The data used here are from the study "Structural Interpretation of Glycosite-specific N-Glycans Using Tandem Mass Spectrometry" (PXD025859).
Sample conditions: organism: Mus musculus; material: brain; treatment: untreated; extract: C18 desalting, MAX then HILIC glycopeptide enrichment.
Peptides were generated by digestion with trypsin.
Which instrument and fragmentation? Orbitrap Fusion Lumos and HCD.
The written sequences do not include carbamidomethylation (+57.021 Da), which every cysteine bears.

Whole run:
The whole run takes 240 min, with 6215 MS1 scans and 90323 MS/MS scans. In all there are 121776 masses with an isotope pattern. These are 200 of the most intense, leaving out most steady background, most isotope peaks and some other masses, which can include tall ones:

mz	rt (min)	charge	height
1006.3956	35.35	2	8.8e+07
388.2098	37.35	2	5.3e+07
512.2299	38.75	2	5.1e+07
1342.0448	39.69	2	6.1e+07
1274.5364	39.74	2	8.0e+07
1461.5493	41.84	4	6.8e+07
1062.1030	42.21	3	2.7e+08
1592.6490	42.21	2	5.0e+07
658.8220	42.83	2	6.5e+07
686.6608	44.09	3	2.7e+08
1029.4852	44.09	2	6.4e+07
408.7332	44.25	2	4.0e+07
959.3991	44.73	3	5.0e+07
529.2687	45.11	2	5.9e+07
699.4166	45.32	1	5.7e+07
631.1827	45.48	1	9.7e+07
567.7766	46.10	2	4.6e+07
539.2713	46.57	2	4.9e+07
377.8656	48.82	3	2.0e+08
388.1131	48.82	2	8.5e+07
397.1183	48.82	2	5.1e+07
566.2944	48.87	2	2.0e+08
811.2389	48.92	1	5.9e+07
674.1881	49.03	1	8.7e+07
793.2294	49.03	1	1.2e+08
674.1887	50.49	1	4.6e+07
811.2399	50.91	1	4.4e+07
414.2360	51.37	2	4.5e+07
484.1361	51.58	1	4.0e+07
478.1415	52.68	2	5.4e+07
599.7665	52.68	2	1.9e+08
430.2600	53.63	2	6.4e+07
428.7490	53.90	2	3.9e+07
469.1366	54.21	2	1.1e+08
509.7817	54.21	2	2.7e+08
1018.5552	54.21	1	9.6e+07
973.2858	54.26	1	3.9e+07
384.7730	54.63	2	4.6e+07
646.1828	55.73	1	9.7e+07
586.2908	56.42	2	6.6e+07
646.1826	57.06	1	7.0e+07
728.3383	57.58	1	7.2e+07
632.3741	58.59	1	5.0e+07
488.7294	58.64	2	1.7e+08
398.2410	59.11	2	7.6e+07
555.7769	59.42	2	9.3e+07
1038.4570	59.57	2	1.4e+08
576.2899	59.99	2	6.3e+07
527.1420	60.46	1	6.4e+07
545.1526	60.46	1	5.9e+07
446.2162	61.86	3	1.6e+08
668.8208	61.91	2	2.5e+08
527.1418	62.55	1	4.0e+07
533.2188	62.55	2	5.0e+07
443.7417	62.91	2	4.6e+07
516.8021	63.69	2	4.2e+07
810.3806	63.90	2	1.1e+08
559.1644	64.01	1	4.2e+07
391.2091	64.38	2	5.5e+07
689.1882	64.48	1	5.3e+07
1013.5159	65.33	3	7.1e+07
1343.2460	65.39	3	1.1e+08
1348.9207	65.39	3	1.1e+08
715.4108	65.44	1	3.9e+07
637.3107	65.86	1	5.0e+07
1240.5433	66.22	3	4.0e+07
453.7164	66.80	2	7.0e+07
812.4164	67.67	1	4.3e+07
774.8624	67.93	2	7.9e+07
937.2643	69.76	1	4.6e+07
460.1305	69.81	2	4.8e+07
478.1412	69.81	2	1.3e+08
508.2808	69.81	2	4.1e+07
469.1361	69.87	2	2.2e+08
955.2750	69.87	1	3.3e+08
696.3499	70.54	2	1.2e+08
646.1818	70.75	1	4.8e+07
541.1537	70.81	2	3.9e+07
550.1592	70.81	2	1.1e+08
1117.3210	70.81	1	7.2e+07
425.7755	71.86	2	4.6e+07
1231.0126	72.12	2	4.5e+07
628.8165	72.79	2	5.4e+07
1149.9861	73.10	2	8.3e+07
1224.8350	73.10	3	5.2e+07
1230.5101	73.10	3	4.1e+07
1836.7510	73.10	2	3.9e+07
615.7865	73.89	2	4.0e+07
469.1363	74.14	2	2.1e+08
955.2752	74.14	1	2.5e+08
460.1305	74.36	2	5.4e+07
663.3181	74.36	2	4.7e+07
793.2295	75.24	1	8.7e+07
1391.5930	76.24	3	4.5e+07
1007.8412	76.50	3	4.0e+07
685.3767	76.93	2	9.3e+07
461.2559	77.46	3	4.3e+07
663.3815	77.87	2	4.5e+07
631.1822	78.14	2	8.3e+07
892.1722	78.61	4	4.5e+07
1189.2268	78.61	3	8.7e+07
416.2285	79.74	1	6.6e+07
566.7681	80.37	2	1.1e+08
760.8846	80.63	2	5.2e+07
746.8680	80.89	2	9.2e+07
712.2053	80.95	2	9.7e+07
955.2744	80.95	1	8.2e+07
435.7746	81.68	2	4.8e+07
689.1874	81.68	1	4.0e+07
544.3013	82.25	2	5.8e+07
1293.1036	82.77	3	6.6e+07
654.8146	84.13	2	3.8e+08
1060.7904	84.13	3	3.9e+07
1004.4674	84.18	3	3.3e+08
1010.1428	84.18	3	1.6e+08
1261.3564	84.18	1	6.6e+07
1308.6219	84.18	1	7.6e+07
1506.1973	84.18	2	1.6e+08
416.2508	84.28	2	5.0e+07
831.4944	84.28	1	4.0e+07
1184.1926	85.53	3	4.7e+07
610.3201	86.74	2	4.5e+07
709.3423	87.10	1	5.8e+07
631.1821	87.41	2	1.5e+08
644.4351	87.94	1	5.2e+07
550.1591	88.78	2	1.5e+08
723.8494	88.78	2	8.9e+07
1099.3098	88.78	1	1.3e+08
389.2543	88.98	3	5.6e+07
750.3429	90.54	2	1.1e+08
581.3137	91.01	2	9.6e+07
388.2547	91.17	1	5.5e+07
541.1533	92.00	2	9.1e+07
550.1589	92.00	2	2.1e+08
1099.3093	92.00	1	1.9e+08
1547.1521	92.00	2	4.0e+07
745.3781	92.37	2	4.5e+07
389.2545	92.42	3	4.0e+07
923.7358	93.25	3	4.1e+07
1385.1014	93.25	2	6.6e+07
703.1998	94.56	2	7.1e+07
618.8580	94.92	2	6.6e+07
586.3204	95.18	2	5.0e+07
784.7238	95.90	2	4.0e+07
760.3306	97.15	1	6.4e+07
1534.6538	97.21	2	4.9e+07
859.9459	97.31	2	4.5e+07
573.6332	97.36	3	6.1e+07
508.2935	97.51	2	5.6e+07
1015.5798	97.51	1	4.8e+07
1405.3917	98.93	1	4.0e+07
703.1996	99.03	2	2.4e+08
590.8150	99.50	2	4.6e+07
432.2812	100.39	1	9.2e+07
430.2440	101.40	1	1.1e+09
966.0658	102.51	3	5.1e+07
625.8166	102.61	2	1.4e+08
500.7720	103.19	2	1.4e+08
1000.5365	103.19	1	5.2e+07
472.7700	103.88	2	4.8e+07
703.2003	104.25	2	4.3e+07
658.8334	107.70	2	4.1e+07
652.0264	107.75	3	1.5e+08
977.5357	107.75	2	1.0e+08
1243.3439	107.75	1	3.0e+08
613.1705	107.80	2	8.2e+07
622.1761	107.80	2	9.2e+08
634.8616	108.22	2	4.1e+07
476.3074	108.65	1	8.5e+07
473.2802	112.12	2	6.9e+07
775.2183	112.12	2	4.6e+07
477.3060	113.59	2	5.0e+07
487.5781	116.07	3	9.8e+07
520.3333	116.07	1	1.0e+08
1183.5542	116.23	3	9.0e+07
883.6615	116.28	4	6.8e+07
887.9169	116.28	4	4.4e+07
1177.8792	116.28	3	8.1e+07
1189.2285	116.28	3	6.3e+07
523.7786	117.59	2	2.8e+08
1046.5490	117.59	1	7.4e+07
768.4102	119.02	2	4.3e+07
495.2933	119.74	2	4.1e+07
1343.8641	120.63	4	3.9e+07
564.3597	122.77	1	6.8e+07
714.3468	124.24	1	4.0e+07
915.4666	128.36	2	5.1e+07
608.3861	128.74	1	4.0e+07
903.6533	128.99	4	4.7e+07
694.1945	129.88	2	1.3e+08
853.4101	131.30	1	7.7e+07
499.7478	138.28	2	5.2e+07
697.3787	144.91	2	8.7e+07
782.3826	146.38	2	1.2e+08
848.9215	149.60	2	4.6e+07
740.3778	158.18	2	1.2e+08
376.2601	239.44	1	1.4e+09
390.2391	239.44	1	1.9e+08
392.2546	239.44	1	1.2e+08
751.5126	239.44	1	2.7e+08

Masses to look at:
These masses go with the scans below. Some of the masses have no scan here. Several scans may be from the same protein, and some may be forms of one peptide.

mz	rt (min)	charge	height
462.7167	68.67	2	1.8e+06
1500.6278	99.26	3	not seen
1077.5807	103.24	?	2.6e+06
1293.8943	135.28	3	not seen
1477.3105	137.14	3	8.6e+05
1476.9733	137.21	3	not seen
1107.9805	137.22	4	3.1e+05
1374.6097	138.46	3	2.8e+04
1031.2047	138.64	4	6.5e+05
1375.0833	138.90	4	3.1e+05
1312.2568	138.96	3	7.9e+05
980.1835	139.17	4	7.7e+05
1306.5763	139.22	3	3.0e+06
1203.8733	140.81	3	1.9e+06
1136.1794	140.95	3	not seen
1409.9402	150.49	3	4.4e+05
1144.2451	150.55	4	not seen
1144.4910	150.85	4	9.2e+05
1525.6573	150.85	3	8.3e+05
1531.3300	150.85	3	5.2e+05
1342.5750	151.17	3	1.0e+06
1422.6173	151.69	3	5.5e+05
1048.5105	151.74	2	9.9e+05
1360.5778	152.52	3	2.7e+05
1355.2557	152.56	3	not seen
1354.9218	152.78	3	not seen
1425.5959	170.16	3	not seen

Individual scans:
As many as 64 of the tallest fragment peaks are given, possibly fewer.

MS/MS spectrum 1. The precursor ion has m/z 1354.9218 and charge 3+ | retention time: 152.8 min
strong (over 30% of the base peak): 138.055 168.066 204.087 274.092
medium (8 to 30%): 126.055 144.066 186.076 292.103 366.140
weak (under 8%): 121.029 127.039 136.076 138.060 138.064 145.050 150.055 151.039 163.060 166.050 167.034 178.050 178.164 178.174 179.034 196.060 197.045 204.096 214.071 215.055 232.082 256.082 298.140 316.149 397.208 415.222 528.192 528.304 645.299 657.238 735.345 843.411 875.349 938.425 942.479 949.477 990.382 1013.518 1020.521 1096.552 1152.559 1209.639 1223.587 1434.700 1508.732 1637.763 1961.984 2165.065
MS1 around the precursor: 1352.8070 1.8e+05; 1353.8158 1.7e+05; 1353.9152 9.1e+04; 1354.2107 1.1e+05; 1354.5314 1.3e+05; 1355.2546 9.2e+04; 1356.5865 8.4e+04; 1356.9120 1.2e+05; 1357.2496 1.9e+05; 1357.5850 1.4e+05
Proposed sequence: DVTVIEGEVATISCQVNK plus an N-glycan near 2101 Da; its composition is open, 90%
Source protein: Cell adhesion molecule 1 (Cadm1, Q8R5M8)
Peak annotations:
- 138.055: ox HexNAc fragment
- 144.066: ox HexNAc fragment
- 168.066: ox HexNAc-2H2O
- 186.076: ox HexNAc-H2O
- 204.087: ox HexNAc
- 274.092: ox NeuAc-H2O
- 292.103: ox NeuAc
- 298.140: b3-H2O+
- 316.149: b3+
- 366.140: ox HexHexNAc
- 397.208: b4-H2O+
- 415.222: b4+
- 528.192: ox Hex2HexNAc
- 528.304: b5+
- 657.238: ox HexHexNAcNeuAc
- 735.345: y6+
- 843.411: b8+
- 942.479: b9+
- 949.477: y8+
- 1013.518: b10+
- 1020.521: y9+
- 1096.552: b11-H2O+
- 1209.639: b12-H2O+
- 1434.700: y13+
- 1961.984: Y0+
- 2165.065: Y1+

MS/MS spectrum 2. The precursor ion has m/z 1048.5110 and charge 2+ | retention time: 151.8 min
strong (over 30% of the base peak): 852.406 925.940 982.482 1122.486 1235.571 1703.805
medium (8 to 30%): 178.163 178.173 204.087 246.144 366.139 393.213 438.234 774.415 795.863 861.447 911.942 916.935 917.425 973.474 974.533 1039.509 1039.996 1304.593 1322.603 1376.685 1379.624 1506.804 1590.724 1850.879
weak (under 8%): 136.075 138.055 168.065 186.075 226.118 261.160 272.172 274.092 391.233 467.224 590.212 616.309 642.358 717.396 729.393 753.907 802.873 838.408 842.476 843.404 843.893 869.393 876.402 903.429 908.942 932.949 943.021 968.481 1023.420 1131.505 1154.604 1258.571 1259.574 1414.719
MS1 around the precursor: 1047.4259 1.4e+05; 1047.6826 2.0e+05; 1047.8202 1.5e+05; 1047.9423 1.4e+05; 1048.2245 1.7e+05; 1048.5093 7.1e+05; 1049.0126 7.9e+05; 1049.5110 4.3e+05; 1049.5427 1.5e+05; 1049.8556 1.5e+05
Proposed sequence: VDDEMPQHAVLSGPNLFIN, 99%
Source protein: Cell adhesion molecule 1 (Cadm1, Q8R5M8)
Peak annotations:
- 226.118: int PQ
- 246.144: y2+
- 261.160: int LF
- 393.213: y3+
- 590.212: b5+
- 717.396: y6+
- 753.907: y14++
- 774.415: y7+
- 795.863: b15++
- 843.404: b16-H2O++
- 843.893: b16-NH3++
- 852.406: b16++
- 861.447: y8+
- 916.935: b17-H2O++
- 917.425: b17-NH3++
- 925.940: b17++
- 932.949: y17-NH3++
- 973.474: b18-H2O++
- 974.533: y9+
- 982.482: b18++
- 1023.420: b9+
- 1039.509: prec-H2O++
- 1039.996: prec-NH3++
- 1122.486: b10+
- 1235.571: b11+
- 1304.593: b12-H2O+
- 1322.603: b12+
- 1379.624: b13+
- 1506.804: y14+
- 1590.724: b15+
- 1703.805: b16+
- 1850.879: b17+

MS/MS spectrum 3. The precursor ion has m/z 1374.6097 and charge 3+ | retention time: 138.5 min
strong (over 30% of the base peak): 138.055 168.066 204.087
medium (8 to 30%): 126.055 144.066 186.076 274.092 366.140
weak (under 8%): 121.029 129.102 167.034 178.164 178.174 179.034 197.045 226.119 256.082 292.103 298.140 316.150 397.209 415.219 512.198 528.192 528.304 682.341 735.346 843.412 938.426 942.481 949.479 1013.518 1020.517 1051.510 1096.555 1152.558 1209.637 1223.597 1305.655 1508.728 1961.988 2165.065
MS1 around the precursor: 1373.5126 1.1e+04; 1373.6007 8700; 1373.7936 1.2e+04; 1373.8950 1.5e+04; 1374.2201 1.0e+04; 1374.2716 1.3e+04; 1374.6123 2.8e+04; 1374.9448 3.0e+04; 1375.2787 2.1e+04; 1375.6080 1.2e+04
Proposed sequence: DVTVIEGEVATISCQVNK carrying about 2159 Da of N-glycan of unsettled composition, taking the precursor as the M+1 isotope peak, 90%
Source protein: Cell adhesion molecule 1 (Cadm1, Q8R5M8)
Peak annotations:
- 129.102: y1-H2O+
- 138.055: ox HexNAc fragment
- 144.066: ox HexNAc fragment
- 168.066: ox HexNAc-2H2O
- 186.076: ox HexNAc-H2O
- 204.087: ox HexNAc
- 298.140: b3-H2O+
- 316.150: b3+
- 366.140: ox HexHexNAc
- 397.209: b4-H2O+
- 415.219: b4+
- 512.198: ox HexHexNAcFuc
- 528.192: ox Hex2HexNAc
- 528.304: b5+
- 735.346: y6+
- 843.412: b8+
- 942.481: b9+
- 949.479: y8+
- 1013.518: b10+
- 1020.517: y9+
- 1096.555: b11-H2O+
- 1209.637: b12-H2O+
- 1305.655: y12+
- 1961.988: Y0+
- 2165.065: Y1+

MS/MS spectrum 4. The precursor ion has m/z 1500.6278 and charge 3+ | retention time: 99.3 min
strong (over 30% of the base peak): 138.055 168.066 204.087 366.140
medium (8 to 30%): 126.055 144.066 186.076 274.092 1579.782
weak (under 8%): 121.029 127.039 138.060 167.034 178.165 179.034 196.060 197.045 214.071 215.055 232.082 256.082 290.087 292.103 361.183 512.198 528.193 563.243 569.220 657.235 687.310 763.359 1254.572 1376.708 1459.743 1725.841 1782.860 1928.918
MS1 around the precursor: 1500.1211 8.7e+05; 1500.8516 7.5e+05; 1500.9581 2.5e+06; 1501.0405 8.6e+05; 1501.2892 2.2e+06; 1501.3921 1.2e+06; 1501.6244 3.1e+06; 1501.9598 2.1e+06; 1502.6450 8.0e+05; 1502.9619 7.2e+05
Proposed sequence: VSLTNVSISDEGR, glycosylated (about 3123 Da of glycan, composition uncertain), 90%
Source protein: Cell adhesion molecule 1 (Cadm1, Q8R5M8)
Peak annotations:
- 138.055: ox HexNAc fragment
- 144.066: ox HexNAc fragment
- 168.066: ox HexNAc-2H2O
- 186.076: ox HexNAc-H2O
- 204.087: ox HexNAc
- 274.092: ox NeuAc-H2O
- 292.103: ox NeuAc
- 361.183: y3+
- 366.140: ox HexHexNAc
- 512.198: ox HexHexNAcFuc
- 528.193: ox Hex2HexNAc
- 563.243: y5+
- 657.235: ox HexHexNAcNeuAc
- 763.359: y7+
- 1376.708: Y0+
- 1579.782: Y1+
- 1725.841: Y1+Fuc+
- 1782.860: Y2+
- 1928.918: Y2+Fuc+

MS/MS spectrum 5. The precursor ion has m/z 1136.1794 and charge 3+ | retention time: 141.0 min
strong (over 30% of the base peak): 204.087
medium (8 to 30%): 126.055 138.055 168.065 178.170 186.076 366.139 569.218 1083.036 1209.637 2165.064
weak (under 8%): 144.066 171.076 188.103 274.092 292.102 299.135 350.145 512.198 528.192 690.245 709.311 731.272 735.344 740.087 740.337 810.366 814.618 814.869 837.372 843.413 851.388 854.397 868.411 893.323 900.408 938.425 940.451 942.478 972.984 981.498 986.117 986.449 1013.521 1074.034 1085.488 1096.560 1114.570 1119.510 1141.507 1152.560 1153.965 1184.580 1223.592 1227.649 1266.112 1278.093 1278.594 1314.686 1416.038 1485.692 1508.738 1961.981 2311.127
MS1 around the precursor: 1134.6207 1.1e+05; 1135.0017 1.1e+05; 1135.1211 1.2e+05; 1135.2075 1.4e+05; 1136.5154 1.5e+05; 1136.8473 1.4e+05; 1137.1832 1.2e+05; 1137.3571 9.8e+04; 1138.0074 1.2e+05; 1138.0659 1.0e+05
Proposed sequence: DVTVIEGEVATISCQVNK plus an N-glycan near 1445 Da; its composition is open, 90%
Source protein: Cell adhesion molecule 1 (Cadm1, Q8R5M8)
Peak annotations:
- 138.055: ox HexNAc fragment
- 144.066: ox HexNAc fragment
- 168.065: ox HexNAc-2H2O
- 186.076: ox HexNAc-H2O
- 204.087: ox HexNAc
- 366.139: ox HexHexNAc
- 512.198: ox HexHexNAcFuc
- 528.192: ox Hex2HexNAc
- 735.344: y6+
- 843.413: b8+
- 942.478: b9+
- 981.498: Y0++
- 1013.521: b10+
- 1083.036: Y1++
- 1096.560: b11-H2O+
- 1114.570: b11+
- 1184.580: Y2++
- 1209.637: b12-H2O+
- 1227.649: b12+
- 1314.686: b13+
- 1961.981: Y0+
- 2165.064: Y1+
- 2311.127: Y1+Fuc+

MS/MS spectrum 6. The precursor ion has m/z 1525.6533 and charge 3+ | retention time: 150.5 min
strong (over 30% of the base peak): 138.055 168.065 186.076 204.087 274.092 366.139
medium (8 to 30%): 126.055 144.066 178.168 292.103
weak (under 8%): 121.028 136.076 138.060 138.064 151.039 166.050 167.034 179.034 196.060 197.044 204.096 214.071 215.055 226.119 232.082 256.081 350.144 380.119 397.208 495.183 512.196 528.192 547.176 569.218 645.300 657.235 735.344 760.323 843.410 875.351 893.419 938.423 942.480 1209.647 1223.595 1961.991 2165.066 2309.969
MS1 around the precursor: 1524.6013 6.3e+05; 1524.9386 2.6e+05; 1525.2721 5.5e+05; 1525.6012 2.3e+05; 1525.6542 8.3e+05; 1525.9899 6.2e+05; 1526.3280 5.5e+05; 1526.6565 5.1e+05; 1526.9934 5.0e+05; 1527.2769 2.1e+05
Proposed sequence: unassigned

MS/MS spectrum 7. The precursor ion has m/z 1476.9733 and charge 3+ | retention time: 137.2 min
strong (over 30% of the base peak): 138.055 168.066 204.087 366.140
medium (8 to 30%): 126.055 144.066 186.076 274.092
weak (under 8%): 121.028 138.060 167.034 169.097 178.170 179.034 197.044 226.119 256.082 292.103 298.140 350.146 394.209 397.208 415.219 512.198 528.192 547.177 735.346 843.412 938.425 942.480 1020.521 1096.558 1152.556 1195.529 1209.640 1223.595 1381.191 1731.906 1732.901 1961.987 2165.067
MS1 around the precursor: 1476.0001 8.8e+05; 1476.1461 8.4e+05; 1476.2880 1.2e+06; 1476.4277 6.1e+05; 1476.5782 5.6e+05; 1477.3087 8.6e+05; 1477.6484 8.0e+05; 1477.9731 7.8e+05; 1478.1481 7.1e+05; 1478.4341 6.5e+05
Proposed sequence: DVTVIEGEVATISCQVN(HexNAc6Hex5Fuc1NeuAc1)K picked at isotope +1, 90%
Source protein: Cell adhesion molecule 1 (Cadm1, Q8R5M8)
Peak annotations:
- 138.055: ox HexNAc fragment
- 144.066: ox HexNAc fragment
- 168.066: ox HexNAc-2H2O
- 186.076: ox HexNAc-H2O
- 204.087: ox HexNAc
- 274.092: ox NeuAc-H2O
- 292.103: ox NeuAc
- 298.140: b3-H2O+
- 366.140: ox HexHexNAc
- 397.208: b4-H2O+
- 415.219: b4+
- 512.198: ox HexHexNAcFuc
- 528.192: ox Hex2HexNAc
- 735.346: y6+
- 843.412: b8+
- 942.480: b9+
- 1020.521: y9+
- 1096.558: b11-H2O+
- 1209.640: b12-H2O+
- 1961.987: Y0+
- 2165.067: Y1+

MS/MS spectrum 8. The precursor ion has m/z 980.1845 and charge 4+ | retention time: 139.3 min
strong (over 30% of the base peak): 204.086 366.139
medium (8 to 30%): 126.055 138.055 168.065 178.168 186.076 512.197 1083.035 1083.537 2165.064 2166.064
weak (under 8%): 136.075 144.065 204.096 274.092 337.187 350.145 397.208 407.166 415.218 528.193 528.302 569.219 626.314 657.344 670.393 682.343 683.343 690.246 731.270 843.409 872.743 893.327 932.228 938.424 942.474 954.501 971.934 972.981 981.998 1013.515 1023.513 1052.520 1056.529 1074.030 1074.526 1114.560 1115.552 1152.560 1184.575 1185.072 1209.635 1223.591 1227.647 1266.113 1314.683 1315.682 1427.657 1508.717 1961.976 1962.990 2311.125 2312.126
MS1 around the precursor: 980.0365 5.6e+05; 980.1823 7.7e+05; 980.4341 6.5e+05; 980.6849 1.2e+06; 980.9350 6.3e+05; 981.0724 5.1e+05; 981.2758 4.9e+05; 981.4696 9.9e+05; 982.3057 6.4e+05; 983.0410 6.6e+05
Proposed sequence: DVTVIEGEVATISCQVNK carrying about 1956 Da of N-glycan of unsettled composition, 90%
Source protein: Cell adhesion molecule 1 (Cadm1, Q8R5M8)
Peak annotations:
- 138.055: ox HexNAc fragment
- 144.065: ox HexNAc fragment
- 168.065: ox HexNAc-2H2O
- 186.076: ox HexNAc-H2O
- 204.086: ox HexNAc
- 366.139: ox HexHexNAc
- 397.208: b4-H2O+
- 415.218: b4+
- 512.197: ox HexHexNAcFuc
- 528.193: ox Hex2HexNAc
- 528.302: b5+
- 657.344: b6+
- 843.409: b8+
- 942.474: b9+
- 1013.515: b10+
- 1083.035: Y1++
- 1083.537: Y1++ iso1
- 1114.560: b11+
- 1184.575: Y2++
- 1185.072: Y2++ iso1
- 1209.635: b12-H2O+
- 1227.647: b12+
- 1314.683: b13+
- 1315.682: b13+ iso1
- 1427.657: Y5++
- 1961.976: Y0+
- 1962.990: Y0+ iso1
- 2165.064: Y1+
- 2166.064: Y1+ iso1
- 2311.125: Y1+Fuc+
- 2312.126: Y1+Fuc+ iso1

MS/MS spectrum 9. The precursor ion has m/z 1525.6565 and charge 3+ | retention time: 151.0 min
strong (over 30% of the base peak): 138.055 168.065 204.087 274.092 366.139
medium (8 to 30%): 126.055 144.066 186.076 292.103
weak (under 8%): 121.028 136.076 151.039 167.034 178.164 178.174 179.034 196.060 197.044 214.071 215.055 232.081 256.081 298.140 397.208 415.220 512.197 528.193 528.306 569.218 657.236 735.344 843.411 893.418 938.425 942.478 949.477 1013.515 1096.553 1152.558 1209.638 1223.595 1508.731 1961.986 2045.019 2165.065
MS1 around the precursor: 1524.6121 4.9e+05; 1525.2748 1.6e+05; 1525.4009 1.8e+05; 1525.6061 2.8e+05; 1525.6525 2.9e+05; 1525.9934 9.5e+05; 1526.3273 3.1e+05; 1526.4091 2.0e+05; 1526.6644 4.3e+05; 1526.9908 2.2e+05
Proposed sequence: DVTVIEGEVATISCQVNK plus an N-glycan near 2612 Da; its composition is open, taking the precursor as the M+1 isotope peak, 90%
Source protein: Cell adhesion molecule 1 (Cadm1, Q8R5M8)
Peak annotations:
- 138.055: ox HexNAc fragment
- 144.066: ox HexNAc fragment
- 168.065: ox HexNAc-2H2O
- 186.076: ox HexNAc-H2O
- 204.087: ox HexNAc
- 274.092: ox NeuAc-H2O
- 292.103: ox NeuAc
- 298.140: b3-H2O+
- 366.139: ox HexHexNAc
- 397.208: b4-H2O+
- 415.220: b4+
- 512.197: ox HexHexNAcFuc
- 528.193: ox Hex2HexNAc
- 528.306: b5+
- 657.236: ox HexHexNAcNeuAc
- 735.344: y6+
- 843.411: b8+
- 942.478: b9+
- 949.477: y8+
- 1013.515: b10+
- 1096.553: b11-H2O+
- 1209.638: b12-H2O+
- 1961.986: Y0+
- 2165.065: Y1+

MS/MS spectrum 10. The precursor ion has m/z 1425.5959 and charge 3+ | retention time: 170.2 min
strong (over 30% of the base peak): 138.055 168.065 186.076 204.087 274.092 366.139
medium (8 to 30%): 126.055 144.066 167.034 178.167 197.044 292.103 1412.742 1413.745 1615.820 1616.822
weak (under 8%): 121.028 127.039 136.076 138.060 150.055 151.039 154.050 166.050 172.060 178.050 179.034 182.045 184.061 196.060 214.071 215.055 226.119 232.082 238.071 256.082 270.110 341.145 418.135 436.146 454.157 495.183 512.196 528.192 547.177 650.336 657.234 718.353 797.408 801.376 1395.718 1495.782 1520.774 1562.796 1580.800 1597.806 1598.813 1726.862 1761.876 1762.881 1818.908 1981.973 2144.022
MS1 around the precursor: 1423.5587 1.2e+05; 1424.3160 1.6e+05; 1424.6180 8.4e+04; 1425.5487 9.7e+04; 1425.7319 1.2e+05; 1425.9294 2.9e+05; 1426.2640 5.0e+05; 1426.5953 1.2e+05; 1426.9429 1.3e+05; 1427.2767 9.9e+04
Proposed sequence: no peptide assigned

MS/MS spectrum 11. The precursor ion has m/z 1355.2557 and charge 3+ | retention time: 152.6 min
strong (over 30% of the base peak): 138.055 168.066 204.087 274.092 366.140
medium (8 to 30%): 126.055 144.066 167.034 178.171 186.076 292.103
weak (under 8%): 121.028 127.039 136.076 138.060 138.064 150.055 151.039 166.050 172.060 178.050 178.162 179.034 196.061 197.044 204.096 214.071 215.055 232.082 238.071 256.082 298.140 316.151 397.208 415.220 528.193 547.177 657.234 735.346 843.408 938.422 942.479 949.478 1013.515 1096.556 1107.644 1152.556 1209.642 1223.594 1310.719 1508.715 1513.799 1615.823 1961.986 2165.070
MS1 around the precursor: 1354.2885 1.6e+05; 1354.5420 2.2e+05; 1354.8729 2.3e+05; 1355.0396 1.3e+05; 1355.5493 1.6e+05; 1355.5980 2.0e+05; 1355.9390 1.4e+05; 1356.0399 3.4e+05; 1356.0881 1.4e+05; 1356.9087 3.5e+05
Proposed sequence: DVTVIEGEVATISCQVNK with an N-glycan of about 2102 Da, composition not settled, 90%
Source protein: Cell adhesion molecule 1 (Cadm1, Q8R5M8)
Peak annotations:
- 138.055: ox HexNAc fragment
- 144.066: ox HexNAc fragment
- 168.066: ox HexNAc-2H2O
- 186.076: ox HexNAc-H2O
- 204.087: ox HexNAc
- 298.140: b3-H2O+
- 316.151: b3+
- 366.140: ox HexHexNAc
- 397.208: b4-H2O+
- 415.220: b4+
- 528.193: ox Hex2HexNAc
- 735.346: y6+
- 843.408: b8+
- 942.479: b9+
- 949.478: y8+
- 1013.515: b10+
- 1096.556: b11-H2O+
- 1209.642: b12-H2O+
- 1961.986: Y0+
- 2165.070: Y1+

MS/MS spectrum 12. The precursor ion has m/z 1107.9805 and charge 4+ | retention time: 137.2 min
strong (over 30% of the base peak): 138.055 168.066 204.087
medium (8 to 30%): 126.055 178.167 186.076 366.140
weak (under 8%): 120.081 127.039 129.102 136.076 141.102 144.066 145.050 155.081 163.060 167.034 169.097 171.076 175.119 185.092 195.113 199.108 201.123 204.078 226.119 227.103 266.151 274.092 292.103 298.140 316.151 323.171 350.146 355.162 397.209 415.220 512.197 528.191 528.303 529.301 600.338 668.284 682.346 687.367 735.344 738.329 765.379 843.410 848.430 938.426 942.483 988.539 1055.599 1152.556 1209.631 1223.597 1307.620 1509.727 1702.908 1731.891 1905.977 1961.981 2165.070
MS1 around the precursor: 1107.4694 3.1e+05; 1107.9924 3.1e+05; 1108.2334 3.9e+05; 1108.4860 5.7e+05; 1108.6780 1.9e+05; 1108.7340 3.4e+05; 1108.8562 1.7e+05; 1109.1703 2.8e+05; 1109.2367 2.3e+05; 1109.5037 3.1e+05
Proposed sequence: DVTVIEGEVATISCQVN(HexNAc6Hex5Fuc1NeuAc1)K picked at isotope +1, 90%
Source protein: Cell adhesion molecule 1 (Cadm1, Q8R5M8)
Peak annotations:
- 129.102: y1-H2O+
- 138.055: ox HexNAc fragment
- 144.066: ox HexNAc fragment
- 168.066: ox HexNAc-2H2O
- 186.076: ox HexNAc-H2O
- 201.123: int VT
- 204.087: ox HexNAc
- 274.092: ox NeuAc-H2O
- 292.103: ox NeuAc
- 298.140: b3-H2O+
- 316.151: b3+
- 366.140: ox HexHexNAc
- 397.209: b4-H2O+
- 415.220: b4+
- 512.197: ox HexHexNAcFuc
- 528.191: ox Hex2HexNAc
- 528.303: b5+
- 735.344: y6+
- 765.379: y14-H2O++
- 843.410: b8+
- 848.430: y7+
- 942.483: b9+
- 1209.631: b12-H2O+
- 1961.981: Y0+
- 2165.070: Y1+

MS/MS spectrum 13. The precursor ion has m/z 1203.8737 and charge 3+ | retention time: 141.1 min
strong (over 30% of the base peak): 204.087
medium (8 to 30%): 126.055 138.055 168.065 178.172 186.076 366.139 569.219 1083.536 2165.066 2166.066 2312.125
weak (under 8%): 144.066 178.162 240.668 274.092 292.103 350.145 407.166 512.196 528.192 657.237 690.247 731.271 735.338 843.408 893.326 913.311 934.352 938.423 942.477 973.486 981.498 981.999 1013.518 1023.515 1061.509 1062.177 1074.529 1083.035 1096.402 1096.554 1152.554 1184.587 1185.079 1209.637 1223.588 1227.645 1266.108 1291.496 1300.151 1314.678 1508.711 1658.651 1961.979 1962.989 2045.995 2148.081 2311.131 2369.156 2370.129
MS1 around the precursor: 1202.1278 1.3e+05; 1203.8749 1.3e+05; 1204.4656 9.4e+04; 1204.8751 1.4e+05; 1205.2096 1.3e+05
Proposed sequence: DVTVIEGEVATISCQVNK, glycosylated (about 1648 Da of glycan, composition uncertain), 90%
Source protein: Cell adhesion molecule 1 (Cadm1, Q8R5M8)
Peak annotations:
- 138.055: ox HexNAc fragment
- 144.066: ox HexNAc fragment
- 168.065: ox HexNAc-2H2O
- 186.076: ox HexNAc-H2O
- 204.087: ox HexNAc
- 366.139: ox HexHexNAc
- 512.196: ox HexHexNAcFuc
- 528.192: ox Hex2HexNAc
- 735.338: y6+
- 843.408: b8+
- 942.477: b9+
- 981.498: Y0++
- 981.999: Y0++ iso1
- 1013.518: b10+
- 1083.035: Y1++
- 1083.536: Y1++ iso1
- 1096.554: b11-H2O+
- 1209.637: b12-H2O+
- 1227.645: b12+
- 1314.678: b13+
- 1961.979: Y0+
- 1962.989: Y0+ iso1
- 2165.066: Y1+
- 2166.066: Y1+ iso1
- 2311.131: Y1+Fuc+
- 2312.125: Y1+Fuc+ iso1

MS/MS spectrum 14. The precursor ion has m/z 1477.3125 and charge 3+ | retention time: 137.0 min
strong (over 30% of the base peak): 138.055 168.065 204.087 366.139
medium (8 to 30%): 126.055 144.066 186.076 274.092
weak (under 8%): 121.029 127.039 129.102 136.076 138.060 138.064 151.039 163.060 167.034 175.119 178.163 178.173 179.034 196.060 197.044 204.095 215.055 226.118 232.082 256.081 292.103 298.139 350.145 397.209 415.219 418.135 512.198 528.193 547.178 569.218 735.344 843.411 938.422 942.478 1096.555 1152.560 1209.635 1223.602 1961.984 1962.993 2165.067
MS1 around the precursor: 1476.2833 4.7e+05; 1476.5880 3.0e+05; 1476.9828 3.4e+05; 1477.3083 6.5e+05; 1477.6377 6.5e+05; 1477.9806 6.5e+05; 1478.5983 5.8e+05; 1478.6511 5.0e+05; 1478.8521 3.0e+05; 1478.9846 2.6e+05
Proposed sequence: DVTVIEGEVATISCQVNK, glycosylated (about 2467 Da of glycan, composition uncertain), taking the precursor as the M+1 isotope peak, 90%
Source protein: Cell adhesion molecule 1 (Cadm1, Q8R5M8)
Peak annotations:
- 129.102: y1-H2O+
- 138.055: ox HexNAc fragment
- 144.066: ox HexNAc fragment
- 168.065: ox HexNAc-2H2O
- 186.076: ox HexNAc-H2O
- 204.087: ox HexNAc
- 298.139: b3-H2O+
- 366.139: ox HexHexNAc
- 397.209: b4-H2O+
- 415.219: b4+
- 512.198: ox HexHexNAcFuc
- 528.193: ox Hex2HexNAc
- 735.344: y6+
- 843.411: b8+
- 942.478: b9+
- 1096.555: b11-H2O+
- 1209.635: b12-H2O+
- 1961.984: Y0+
- 1962.993: Y0+ iso1
- 2165.067: Y1+

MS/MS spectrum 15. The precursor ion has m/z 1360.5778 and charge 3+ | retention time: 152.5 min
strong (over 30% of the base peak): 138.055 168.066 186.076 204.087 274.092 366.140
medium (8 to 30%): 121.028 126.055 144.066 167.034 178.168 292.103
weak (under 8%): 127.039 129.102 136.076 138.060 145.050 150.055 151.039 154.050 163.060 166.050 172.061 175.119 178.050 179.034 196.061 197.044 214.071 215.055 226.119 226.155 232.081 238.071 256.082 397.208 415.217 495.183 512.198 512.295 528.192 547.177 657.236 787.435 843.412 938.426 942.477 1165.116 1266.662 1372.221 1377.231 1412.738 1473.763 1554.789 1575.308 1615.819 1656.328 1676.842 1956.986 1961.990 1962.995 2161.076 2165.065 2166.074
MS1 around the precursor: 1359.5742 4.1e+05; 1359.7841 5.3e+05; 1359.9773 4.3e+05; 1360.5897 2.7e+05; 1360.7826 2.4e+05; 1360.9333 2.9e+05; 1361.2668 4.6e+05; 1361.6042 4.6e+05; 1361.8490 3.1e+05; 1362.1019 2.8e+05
Proposed sequence: unidentified

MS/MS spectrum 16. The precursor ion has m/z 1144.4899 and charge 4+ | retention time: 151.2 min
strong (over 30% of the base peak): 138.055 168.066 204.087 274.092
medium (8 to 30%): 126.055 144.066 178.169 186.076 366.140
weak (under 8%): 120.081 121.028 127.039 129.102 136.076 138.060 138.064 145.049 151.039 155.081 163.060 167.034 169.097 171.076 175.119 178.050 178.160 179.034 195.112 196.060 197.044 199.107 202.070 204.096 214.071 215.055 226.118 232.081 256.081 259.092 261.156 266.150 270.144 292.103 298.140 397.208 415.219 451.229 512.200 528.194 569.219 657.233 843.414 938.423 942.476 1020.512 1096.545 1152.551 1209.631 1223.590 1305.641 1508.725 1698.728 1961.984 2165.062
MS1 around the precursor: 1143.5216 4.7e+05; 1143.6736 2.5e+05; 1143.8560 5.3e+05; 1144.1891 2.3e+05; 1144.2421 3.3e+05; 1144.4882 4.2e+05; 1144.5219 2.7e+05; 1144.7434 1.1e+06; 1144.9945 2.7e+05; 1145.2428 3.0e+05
Proposed sequence: DVTVIEGEVATISCQVNK with an N-glycan of about 2612 Da, composition not settled, taking the precursor as the M+1 isotope peak, 90%
Source protein: Cell adhesion molecule 1 (Cadm1, Q8R5M8)
Peak annotations:
- 129.102: y1-H2O+
- 138.055: ox HexNAc fragment
- 144.066: ox HexNAc fragment
- 168.066: ox HexNAc-2H2O
- 186.076: ox HexNAc-H2O
- 204.087: ox HexNAc
- 261.156: y2+
- 274.092: ox NeuAc-H2O
- 292.103: ox NeuAc
- 298.140: b3-H2O+
- 366.140: ox HexHexNAc
- 397.208: b4-H2O+
- 415.219: b4+
- 512.200: ox HexHexNAcFuc
- 528.194: ox Hex2HexNAc
- 657.233: ox HexHexNAcNeuAc
- 843.414: b8+
- 942.476: b9+
- 1020.512: y9+
- 1096.545: b11-H2O+
- 1209.631: b12-H2O+
- 1305.641: y12+
- 1961.984: Y0+
- 2165.062: Y1+

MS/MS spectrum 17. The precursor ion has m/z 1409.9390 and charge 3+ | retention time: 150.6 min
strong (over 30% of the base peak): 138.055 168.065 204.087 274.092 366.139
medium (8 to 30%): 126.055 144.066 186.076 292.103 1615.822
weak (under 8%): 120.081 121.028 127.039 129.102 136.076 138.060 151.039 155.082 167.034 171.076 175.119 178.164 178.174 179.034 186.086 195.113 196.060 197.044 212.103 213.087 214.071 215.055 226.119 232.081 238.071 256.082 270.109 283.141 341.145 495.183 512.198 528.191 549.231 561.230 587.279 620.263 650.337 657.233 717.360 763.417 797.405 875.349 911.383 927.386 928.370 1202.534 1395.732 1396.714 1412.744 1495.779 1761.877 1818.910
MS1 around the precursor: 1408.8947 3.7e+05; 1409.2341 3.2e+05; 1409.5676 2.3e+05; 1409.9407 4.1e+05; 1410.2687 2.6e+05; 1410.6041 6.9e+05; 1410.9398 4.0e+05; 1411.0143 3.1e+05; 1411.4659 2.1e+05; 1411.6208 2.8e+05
Proposed sequence: no reliable match

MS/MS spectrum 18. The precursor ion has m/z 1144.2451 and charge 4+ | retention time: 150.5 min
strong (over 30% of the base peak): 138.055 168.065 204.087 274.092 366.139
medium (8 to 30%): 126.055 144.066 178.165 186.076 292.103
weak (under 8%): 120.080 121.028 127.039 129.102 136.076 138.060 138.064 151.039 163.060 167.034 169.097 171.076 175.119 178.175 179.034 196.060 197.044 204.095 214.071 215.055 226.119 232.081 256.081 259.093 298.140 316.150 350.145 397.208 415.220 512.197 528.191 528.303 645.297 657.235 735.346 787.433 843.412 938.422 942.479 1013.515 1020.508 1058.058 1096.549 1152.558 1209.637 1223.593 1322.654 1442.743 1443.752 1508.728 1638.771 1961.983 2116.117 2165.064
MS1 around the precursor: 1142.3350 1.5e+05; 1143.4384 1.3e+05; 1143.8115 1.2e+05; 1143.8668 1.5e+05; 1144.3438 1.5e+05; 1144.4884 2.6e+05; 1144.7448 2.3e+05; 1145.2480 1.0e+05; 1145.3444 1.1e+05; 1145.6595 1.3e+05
Proposed sequence: DVTVIEGEVATISCQVNK carrying about 2612 Da of N-glycan of unsettled composition, 90%
Source protein: Cell adhesion molecule 1 (Cadm1, Q8R5M8)
Peak annotations:
- 129.102: y1-H2O+
- 138.055: ox HexNAc fragment
- 144.066: ox HexNAc fragment
- 168.065: ox HexNAc-2H2O
- 186.076: ox HexNAc-H2O
- 204.087: ox HexNAc
- 274.092: ox NeuAc-H2O
- 292.103: ox NeuAc
- 298.140: b3-H2O+
- 316.150: b3+
- 366.139: ox HexHexNAc
- 397.208: b4-H2O+
- 415.220: b4+
- 512.197: ox HexHexNAcFuc
- 528.191: ox Hex2HexNAc
- 528.303: b5+
- 657.235: ox HexHexNAcNeuAc
- 735.346: y6+
- 843.412: b8+
- 942.479: b9+
- 1013.515: b10+
- 1020.508: y9+
- 1096.549: b11-H2O+
- 1209.637: b12-H2O+
- 1961.983: Y0+
- 2165.064: Y1+

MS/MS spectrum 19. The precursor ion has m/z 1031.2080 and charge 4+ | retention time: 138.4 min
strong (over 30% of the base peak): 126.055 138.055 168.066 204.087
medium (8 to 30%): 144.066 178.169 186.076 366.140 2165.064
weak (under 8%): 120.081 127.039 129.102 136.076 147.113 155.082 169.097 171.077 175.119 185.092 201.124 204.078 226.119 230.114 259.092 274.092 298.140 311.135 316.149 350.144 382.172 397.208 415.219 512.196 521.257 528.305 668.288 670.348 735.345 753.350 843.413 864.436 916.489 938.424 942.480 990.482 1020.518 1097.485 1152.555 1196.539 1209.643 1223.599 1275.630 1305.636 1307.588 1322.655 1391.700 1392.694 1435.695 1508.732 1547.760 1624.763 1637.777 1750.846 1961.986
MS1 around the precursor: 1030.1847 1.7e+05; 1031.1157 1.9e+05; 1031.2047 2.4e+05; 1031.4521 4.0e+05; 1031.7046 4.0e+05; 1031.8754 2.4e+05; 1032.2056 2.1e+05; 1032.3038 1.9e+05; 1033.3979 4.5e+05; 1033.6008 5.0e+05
Proposed sequence: DVTVIEGEVATISCQVNK, glycosylated (about 2159 Da of glycan, composition uncertain), taking the precursor as the M+1 isotope peak, 90%
Source protein: Cell adhesion molecule 1 (Cadm1, Q8R5M8)
Peak annotations:
- 129.102: y1-H2O+
- 138.055: ox HexNAc fragment
- 144.066: ox HexNAc fragment
- 147.113: y1+
- 168.066: ox HexNAc-2H2O
- 186.076: ox HexNAc-H2O
- 201.124: int VT
- 204.087: ox HexNAc
- 298.140: b3-H2O+
- 316.149: b3+
- 366.140: ox HexHexNAc
- 397.208: b4-H2O+
- 415.219: b4+
- 512.196: ox HexHexNAcFuc
- 528.305: b5+
- 735.345: y6+
- 843.413: b8+
- 942.480: b9+
- 1020.518: y9+
- 1209.643: b12-H2O+
- 1305.636: y12+
- 1547.760: y14+
- 1961.986: Y0+
- 2165.064: Y1+

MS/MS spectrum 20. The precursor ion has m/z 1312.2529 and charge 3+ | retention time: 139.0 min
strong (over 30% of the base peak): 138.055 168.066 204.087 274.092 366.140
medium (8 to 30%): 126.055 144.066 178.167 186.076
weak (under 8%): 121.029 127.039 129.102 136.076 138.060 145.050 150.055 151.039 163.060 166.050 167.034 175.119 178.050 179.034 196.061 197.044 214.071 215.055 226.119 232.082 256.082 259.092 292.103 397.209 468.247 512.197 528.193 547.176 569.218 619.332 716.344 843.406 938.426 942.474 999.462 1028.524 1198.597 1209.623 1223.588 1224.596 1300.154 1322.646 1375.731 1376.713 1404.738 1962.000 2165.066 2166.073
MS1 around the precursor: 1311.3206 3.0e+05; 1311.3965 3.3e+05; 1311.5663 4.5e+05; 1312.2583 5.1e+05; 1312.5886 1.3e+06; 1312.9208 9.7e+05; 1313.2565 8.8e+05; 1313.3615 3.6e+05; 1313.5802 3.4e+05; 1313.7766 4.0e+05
Proposed sequence: unidentified

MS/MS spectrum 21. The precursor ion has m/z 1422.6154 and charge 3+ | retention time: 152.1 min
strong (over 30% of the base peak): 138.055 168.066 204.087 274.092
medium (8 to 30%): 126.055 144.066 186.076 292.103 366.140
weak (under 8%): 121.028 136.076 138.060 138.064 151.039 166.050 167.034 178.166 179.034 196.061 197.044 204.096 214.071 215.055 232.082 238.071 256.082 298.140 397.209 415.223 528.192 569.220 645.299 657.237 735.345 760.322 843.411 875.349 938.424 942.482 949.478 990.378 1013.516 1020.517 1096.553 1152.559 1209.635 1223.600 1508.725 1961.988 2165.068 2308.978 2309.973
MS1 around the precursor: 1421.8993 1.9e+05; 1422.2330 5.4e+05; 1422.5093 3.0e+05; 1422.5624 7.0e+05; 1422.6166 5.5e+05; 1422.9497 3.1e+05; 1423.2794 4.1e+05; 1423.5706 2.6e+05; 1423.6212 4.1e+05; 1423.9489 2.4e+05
Proposed sequence: DVTVIEGEVATISCQVNK with an N-glycan of about 2304 Da, composition not settled, 90%
Source protein: Cell adhesion molecule 1 (Cadm1, Q8R5M8)
Peak annotations:
- 138.055: ox HexNAc fragment
- 144.066: ox HexNAc fragment
- 168.066: ox HexNAc-2H2O
- 186.076: ox HexNAc-H2O
- 204.087: ox HexNAc
- 274.092: ox NeuAc-H2O
- 292.103: ox NeuAc
- 298.140: b3-H2O+
- 366.140: ox HexHexNAc
- 397.209: b4-H2O+
- 415.223: b4+
- 528.192: ox Hex2HexNAc
- 657.237: ox HexHexNAcNeuAc
- 735.345: y6+
- 843.411: b8+
- 942.482: b9+
- 949.478: y8+
- 1013.516: b10+
- 1020.517: y9+
- 1096.553: b11-H2O+
- 1209.635: b12-H2O+
- 1961.988: Y0+
- 2165.068: Y1+

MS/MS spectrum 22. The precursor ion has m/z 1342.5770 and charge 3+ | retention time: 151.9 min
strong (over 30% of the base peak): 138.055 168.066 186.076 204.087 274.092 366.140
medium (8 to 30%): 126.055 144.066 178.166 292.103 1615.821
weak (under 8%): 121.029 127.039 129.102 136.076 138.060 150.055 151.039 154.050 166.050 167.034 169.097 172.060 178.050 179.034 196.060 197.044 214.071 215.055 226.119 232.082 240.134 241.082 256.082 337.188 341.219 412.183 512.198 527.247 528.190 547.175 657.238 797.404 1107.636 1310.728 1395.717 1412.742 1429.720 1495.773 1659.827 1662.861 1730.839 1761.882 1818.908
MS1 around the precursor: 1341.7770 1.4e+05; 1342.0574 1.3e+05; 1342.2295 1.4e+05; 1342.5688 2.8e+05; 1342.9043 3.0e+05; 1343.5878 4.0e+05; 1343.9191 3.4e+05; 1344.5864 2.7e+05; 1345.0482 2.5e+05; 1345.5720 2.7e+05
Proposed sequence: no peptide assigned

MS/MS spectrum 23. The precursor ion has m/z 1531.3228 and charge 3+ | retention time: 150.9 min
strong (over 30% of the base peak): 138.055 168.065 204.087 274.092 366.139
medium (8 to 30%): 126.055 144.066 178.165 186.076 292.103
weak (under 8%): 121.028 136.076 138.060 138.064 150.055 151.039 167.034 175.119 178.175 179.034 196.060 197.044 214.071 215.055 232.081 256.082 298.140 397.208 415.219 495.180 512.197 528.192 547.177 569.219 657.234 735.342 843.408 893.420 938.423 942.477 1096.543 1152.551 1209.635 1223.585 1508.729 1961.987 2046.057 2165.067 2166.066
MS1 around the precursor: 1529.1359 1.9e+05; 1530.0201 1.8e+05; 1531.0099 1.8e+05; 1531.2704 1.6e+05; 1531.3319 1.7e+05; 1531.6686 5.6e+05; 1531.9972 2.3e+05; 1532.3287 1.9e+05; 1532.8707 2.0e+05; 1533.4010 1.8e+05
Proposed sequence: DVTVIEGEVATISCQVN(HexNAc6Hex6Fuc1NeuAc1)K picked at isotope +2, 90%
Source protein: Cell adhesion molecule 1 (Cadm1, Q8R5M8)
Peak annotations:
- 138.055: ox HexNAc fragment
- 144.066: ox HexNAc fragment
- 168.065: ox HexNAc-2H2O
- 186.076: ox HexNAc-H2O
- 204.087: ox HexNAc
- 274.092: ox NeuAc-H2O
- 292.103: ox NeuAc
- 298.140: b3-H2O+
- 366.139: ox HexHexNAc
- 397.208: b4-H2O+
- 415.219: b4+
- 512.197: ox HexHexNAcFuc
- 528.192: ox Hex2HexNAc
- 657.234: ox HexHexNAcNeuAc
- 735.342: y6+
- 843.408: b8+
- 942.477: b9+
- 1096.543: b11-H2O+
- 1209.635: b12-H2O+
- 1961.987: Y0+
- 2165.067: Y1+
- 2166.066: Y1+ iso1

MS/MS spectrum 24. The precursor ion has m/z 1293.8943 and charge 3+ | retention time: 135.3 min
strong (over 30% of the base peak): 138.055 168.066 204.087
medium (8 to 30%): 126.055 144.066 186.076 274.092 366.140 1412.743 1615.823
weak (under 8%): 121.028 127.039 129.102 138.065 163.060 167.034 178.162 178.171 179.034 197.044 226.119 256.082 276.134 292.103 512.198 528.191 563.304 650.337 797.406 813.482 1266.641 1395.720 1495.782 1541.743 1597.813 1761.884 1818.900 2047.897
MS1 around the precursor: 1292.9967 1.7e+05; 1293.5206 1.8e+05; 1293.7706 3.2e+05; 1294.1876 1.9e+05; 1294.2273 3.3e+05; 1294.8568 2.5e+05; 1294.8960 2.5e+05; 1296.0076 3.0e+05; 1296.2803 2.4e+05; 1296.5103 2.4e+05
Proposed sequence: FQLLNFSSSELK, glycosylated (about 2467 Da of glycan, composition uncertain), 90%
Source protein: Cell adhesion molecule 1 (Cadm1, Q8R5M8)
Peak annotations:
- 129.102: y1-H2O+
- 138.055: ox HexNAc fragment
- 144.066: ox HexNAc fragment
- 168.066: ox HexNAc-2H2O
- 186.076: ox HexNAc-H2O
- 204.087: ox HexNAc
- 276.134: b2+
- 366.140: ox HexHexNAc
- 512.198: ox HexHexNAcFuc
- 528.191: ox Hex2HexNAc
- 563.304: y5+
- 650.337: y6+
- 797.406: y7+
- 1266.641: b11+
- 1412.743: Y0+
- 1615.823: Y1+
- 1761.884: Y1+Fuc+
- 1818.900: Y2+

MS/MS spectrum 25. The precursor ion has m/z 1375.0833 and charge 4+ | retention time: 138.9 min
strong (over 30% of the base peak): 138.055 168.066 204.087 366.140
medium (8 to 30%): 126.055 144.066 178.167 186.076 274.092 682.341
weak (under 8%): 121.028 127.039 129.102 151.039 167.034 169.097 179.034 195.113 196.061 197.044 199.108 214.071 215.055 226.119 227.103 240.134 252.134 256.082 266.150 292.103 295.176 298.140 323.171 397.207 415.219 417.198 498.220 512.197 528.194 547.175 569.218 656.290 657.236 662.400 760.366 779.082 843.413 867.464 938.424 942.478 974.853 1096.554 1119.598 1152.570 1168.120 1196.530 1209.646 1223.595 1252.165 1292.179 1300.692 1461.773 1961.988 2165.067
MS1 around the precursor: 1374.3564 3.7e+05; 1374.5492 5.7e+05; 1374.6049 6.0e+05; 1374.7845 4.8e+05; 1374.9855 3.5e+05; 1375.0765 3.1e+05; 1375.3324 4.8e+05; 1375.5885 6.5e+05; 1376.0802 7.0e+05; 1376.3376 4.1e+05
Proposed sequence: no reliable match

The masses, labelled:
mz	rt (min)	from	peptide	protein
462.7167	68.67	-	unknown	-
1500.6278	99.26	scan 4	VSLTNVSISDEGR with an N-glycan of about 3123 Da, composition not settled	Cadm1
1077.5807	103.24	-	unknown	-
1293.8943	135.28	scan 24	FQLLNFSSSELK carrying about 2467 Da of N-glycan of unsettled composition	Cadm1
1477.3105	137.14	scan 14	DVTVIEGEVATISCQVNK with an N-glycan of about 2467 Da, composition not settled, taking the precursor as the M+1 isotope peak	Cadm1
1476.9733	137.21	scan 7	DVTVIEGEVATISCQVN(HexNAc6Hex5Fuc1NeuAc1)K picked at isotope +1	Cadm1
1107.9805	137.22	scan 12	DVTVIEGEVATISCQVN(HexNAc6Hex5Fuc1NeuAc1)K picked at isotope +1	Cadm1
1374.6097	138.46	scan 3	DVTVIEGEVATISCQVNK carrying about 2159 Da of N-glycan of unsettled composition, taking the precursor as the M+1 isotope peak	Cadm1
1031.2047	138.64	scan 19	DVTVIEGEVATISCQVNK carrying about 2159 Da of N-glycan of unsettled composition, taking the precursor as the M+1 isotope peak	Cadm1
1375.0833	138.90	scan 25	unknown	-
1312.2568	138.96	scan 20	unknown	-
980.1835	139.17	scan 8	DVTVIEGEVATISCQVNK with an N-glycan of about 1956 Da, composition not settled	Cadm1
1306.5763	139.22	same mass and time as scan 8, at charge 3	DVTVIEGEVATISCQVNK carrying about 1956 Da of N-glycan of unsettled composition	Cadm1
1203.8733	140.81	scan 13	DVTVIEGEVATISCQVNK carrying about 1648 Da of N-glycan of unsettled composition	Cadm1
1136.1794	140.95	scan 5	DVTVIEGEVATISCQVNK carrying about 1445 Da of N-glycan of unsettled composition	Cadm1
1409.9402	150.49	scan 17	unknown	-
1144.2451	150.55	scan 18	DVTVIEGEVATISCQVNK plus an N-glycan near 2612 Da; its composition is open	Cadm1
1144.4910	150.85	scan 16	DVTVIEGEVATISCQVNK carrying about 2612 Da of N-glycan of unsettled composition, taking the precursor as the M+1 isotope peak	Cadm1
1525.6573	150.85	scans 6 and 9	DVTVIEGEVATISCQVNK with an N-glycan of about 2612 Da, composition not settled, taking the precursor as the M+1 isotope peak	Cadm1
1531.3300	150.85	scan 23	DVTVIEGEVATISCQVN(HexNAc6Hex6Fuc1NeuAc1)K picked at isotope +2	Cadm1
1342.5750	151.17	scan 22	unknown	-
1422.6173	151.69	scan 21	DVTVIEGEVATISCQVNK, glycosylated (about 2304 Da of glycan, composition uncertain)	Cadm1
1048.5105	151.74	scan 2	VDDEMPQHAVLSGPNLFIN	Cadm1
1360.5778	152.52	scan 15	unknown	-
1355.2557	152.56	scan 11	DVTVIEGEVATISCQVNK, glycosylated (about 2102 Da of glycan, composition uncertain)	Cadm1
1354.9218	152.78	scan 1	DVTVIEGEVATISCQVNK carrying about 2101 Da of N-glycan of unsettled composition	Cadm1
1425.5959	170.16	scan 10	unknown	-

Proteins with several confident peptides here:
- Scans 1, 2, 3, 4, 5, 7, 8, 9, 11, 12, 13, 14, 16, 18, 19, 21, 23 and 24: 4 peptides of Cell adhesion molecule 1 (Cadm1, Q8R5M8). These scans cover residues 54-71, 100-124 and 286-304 of its 456 residues.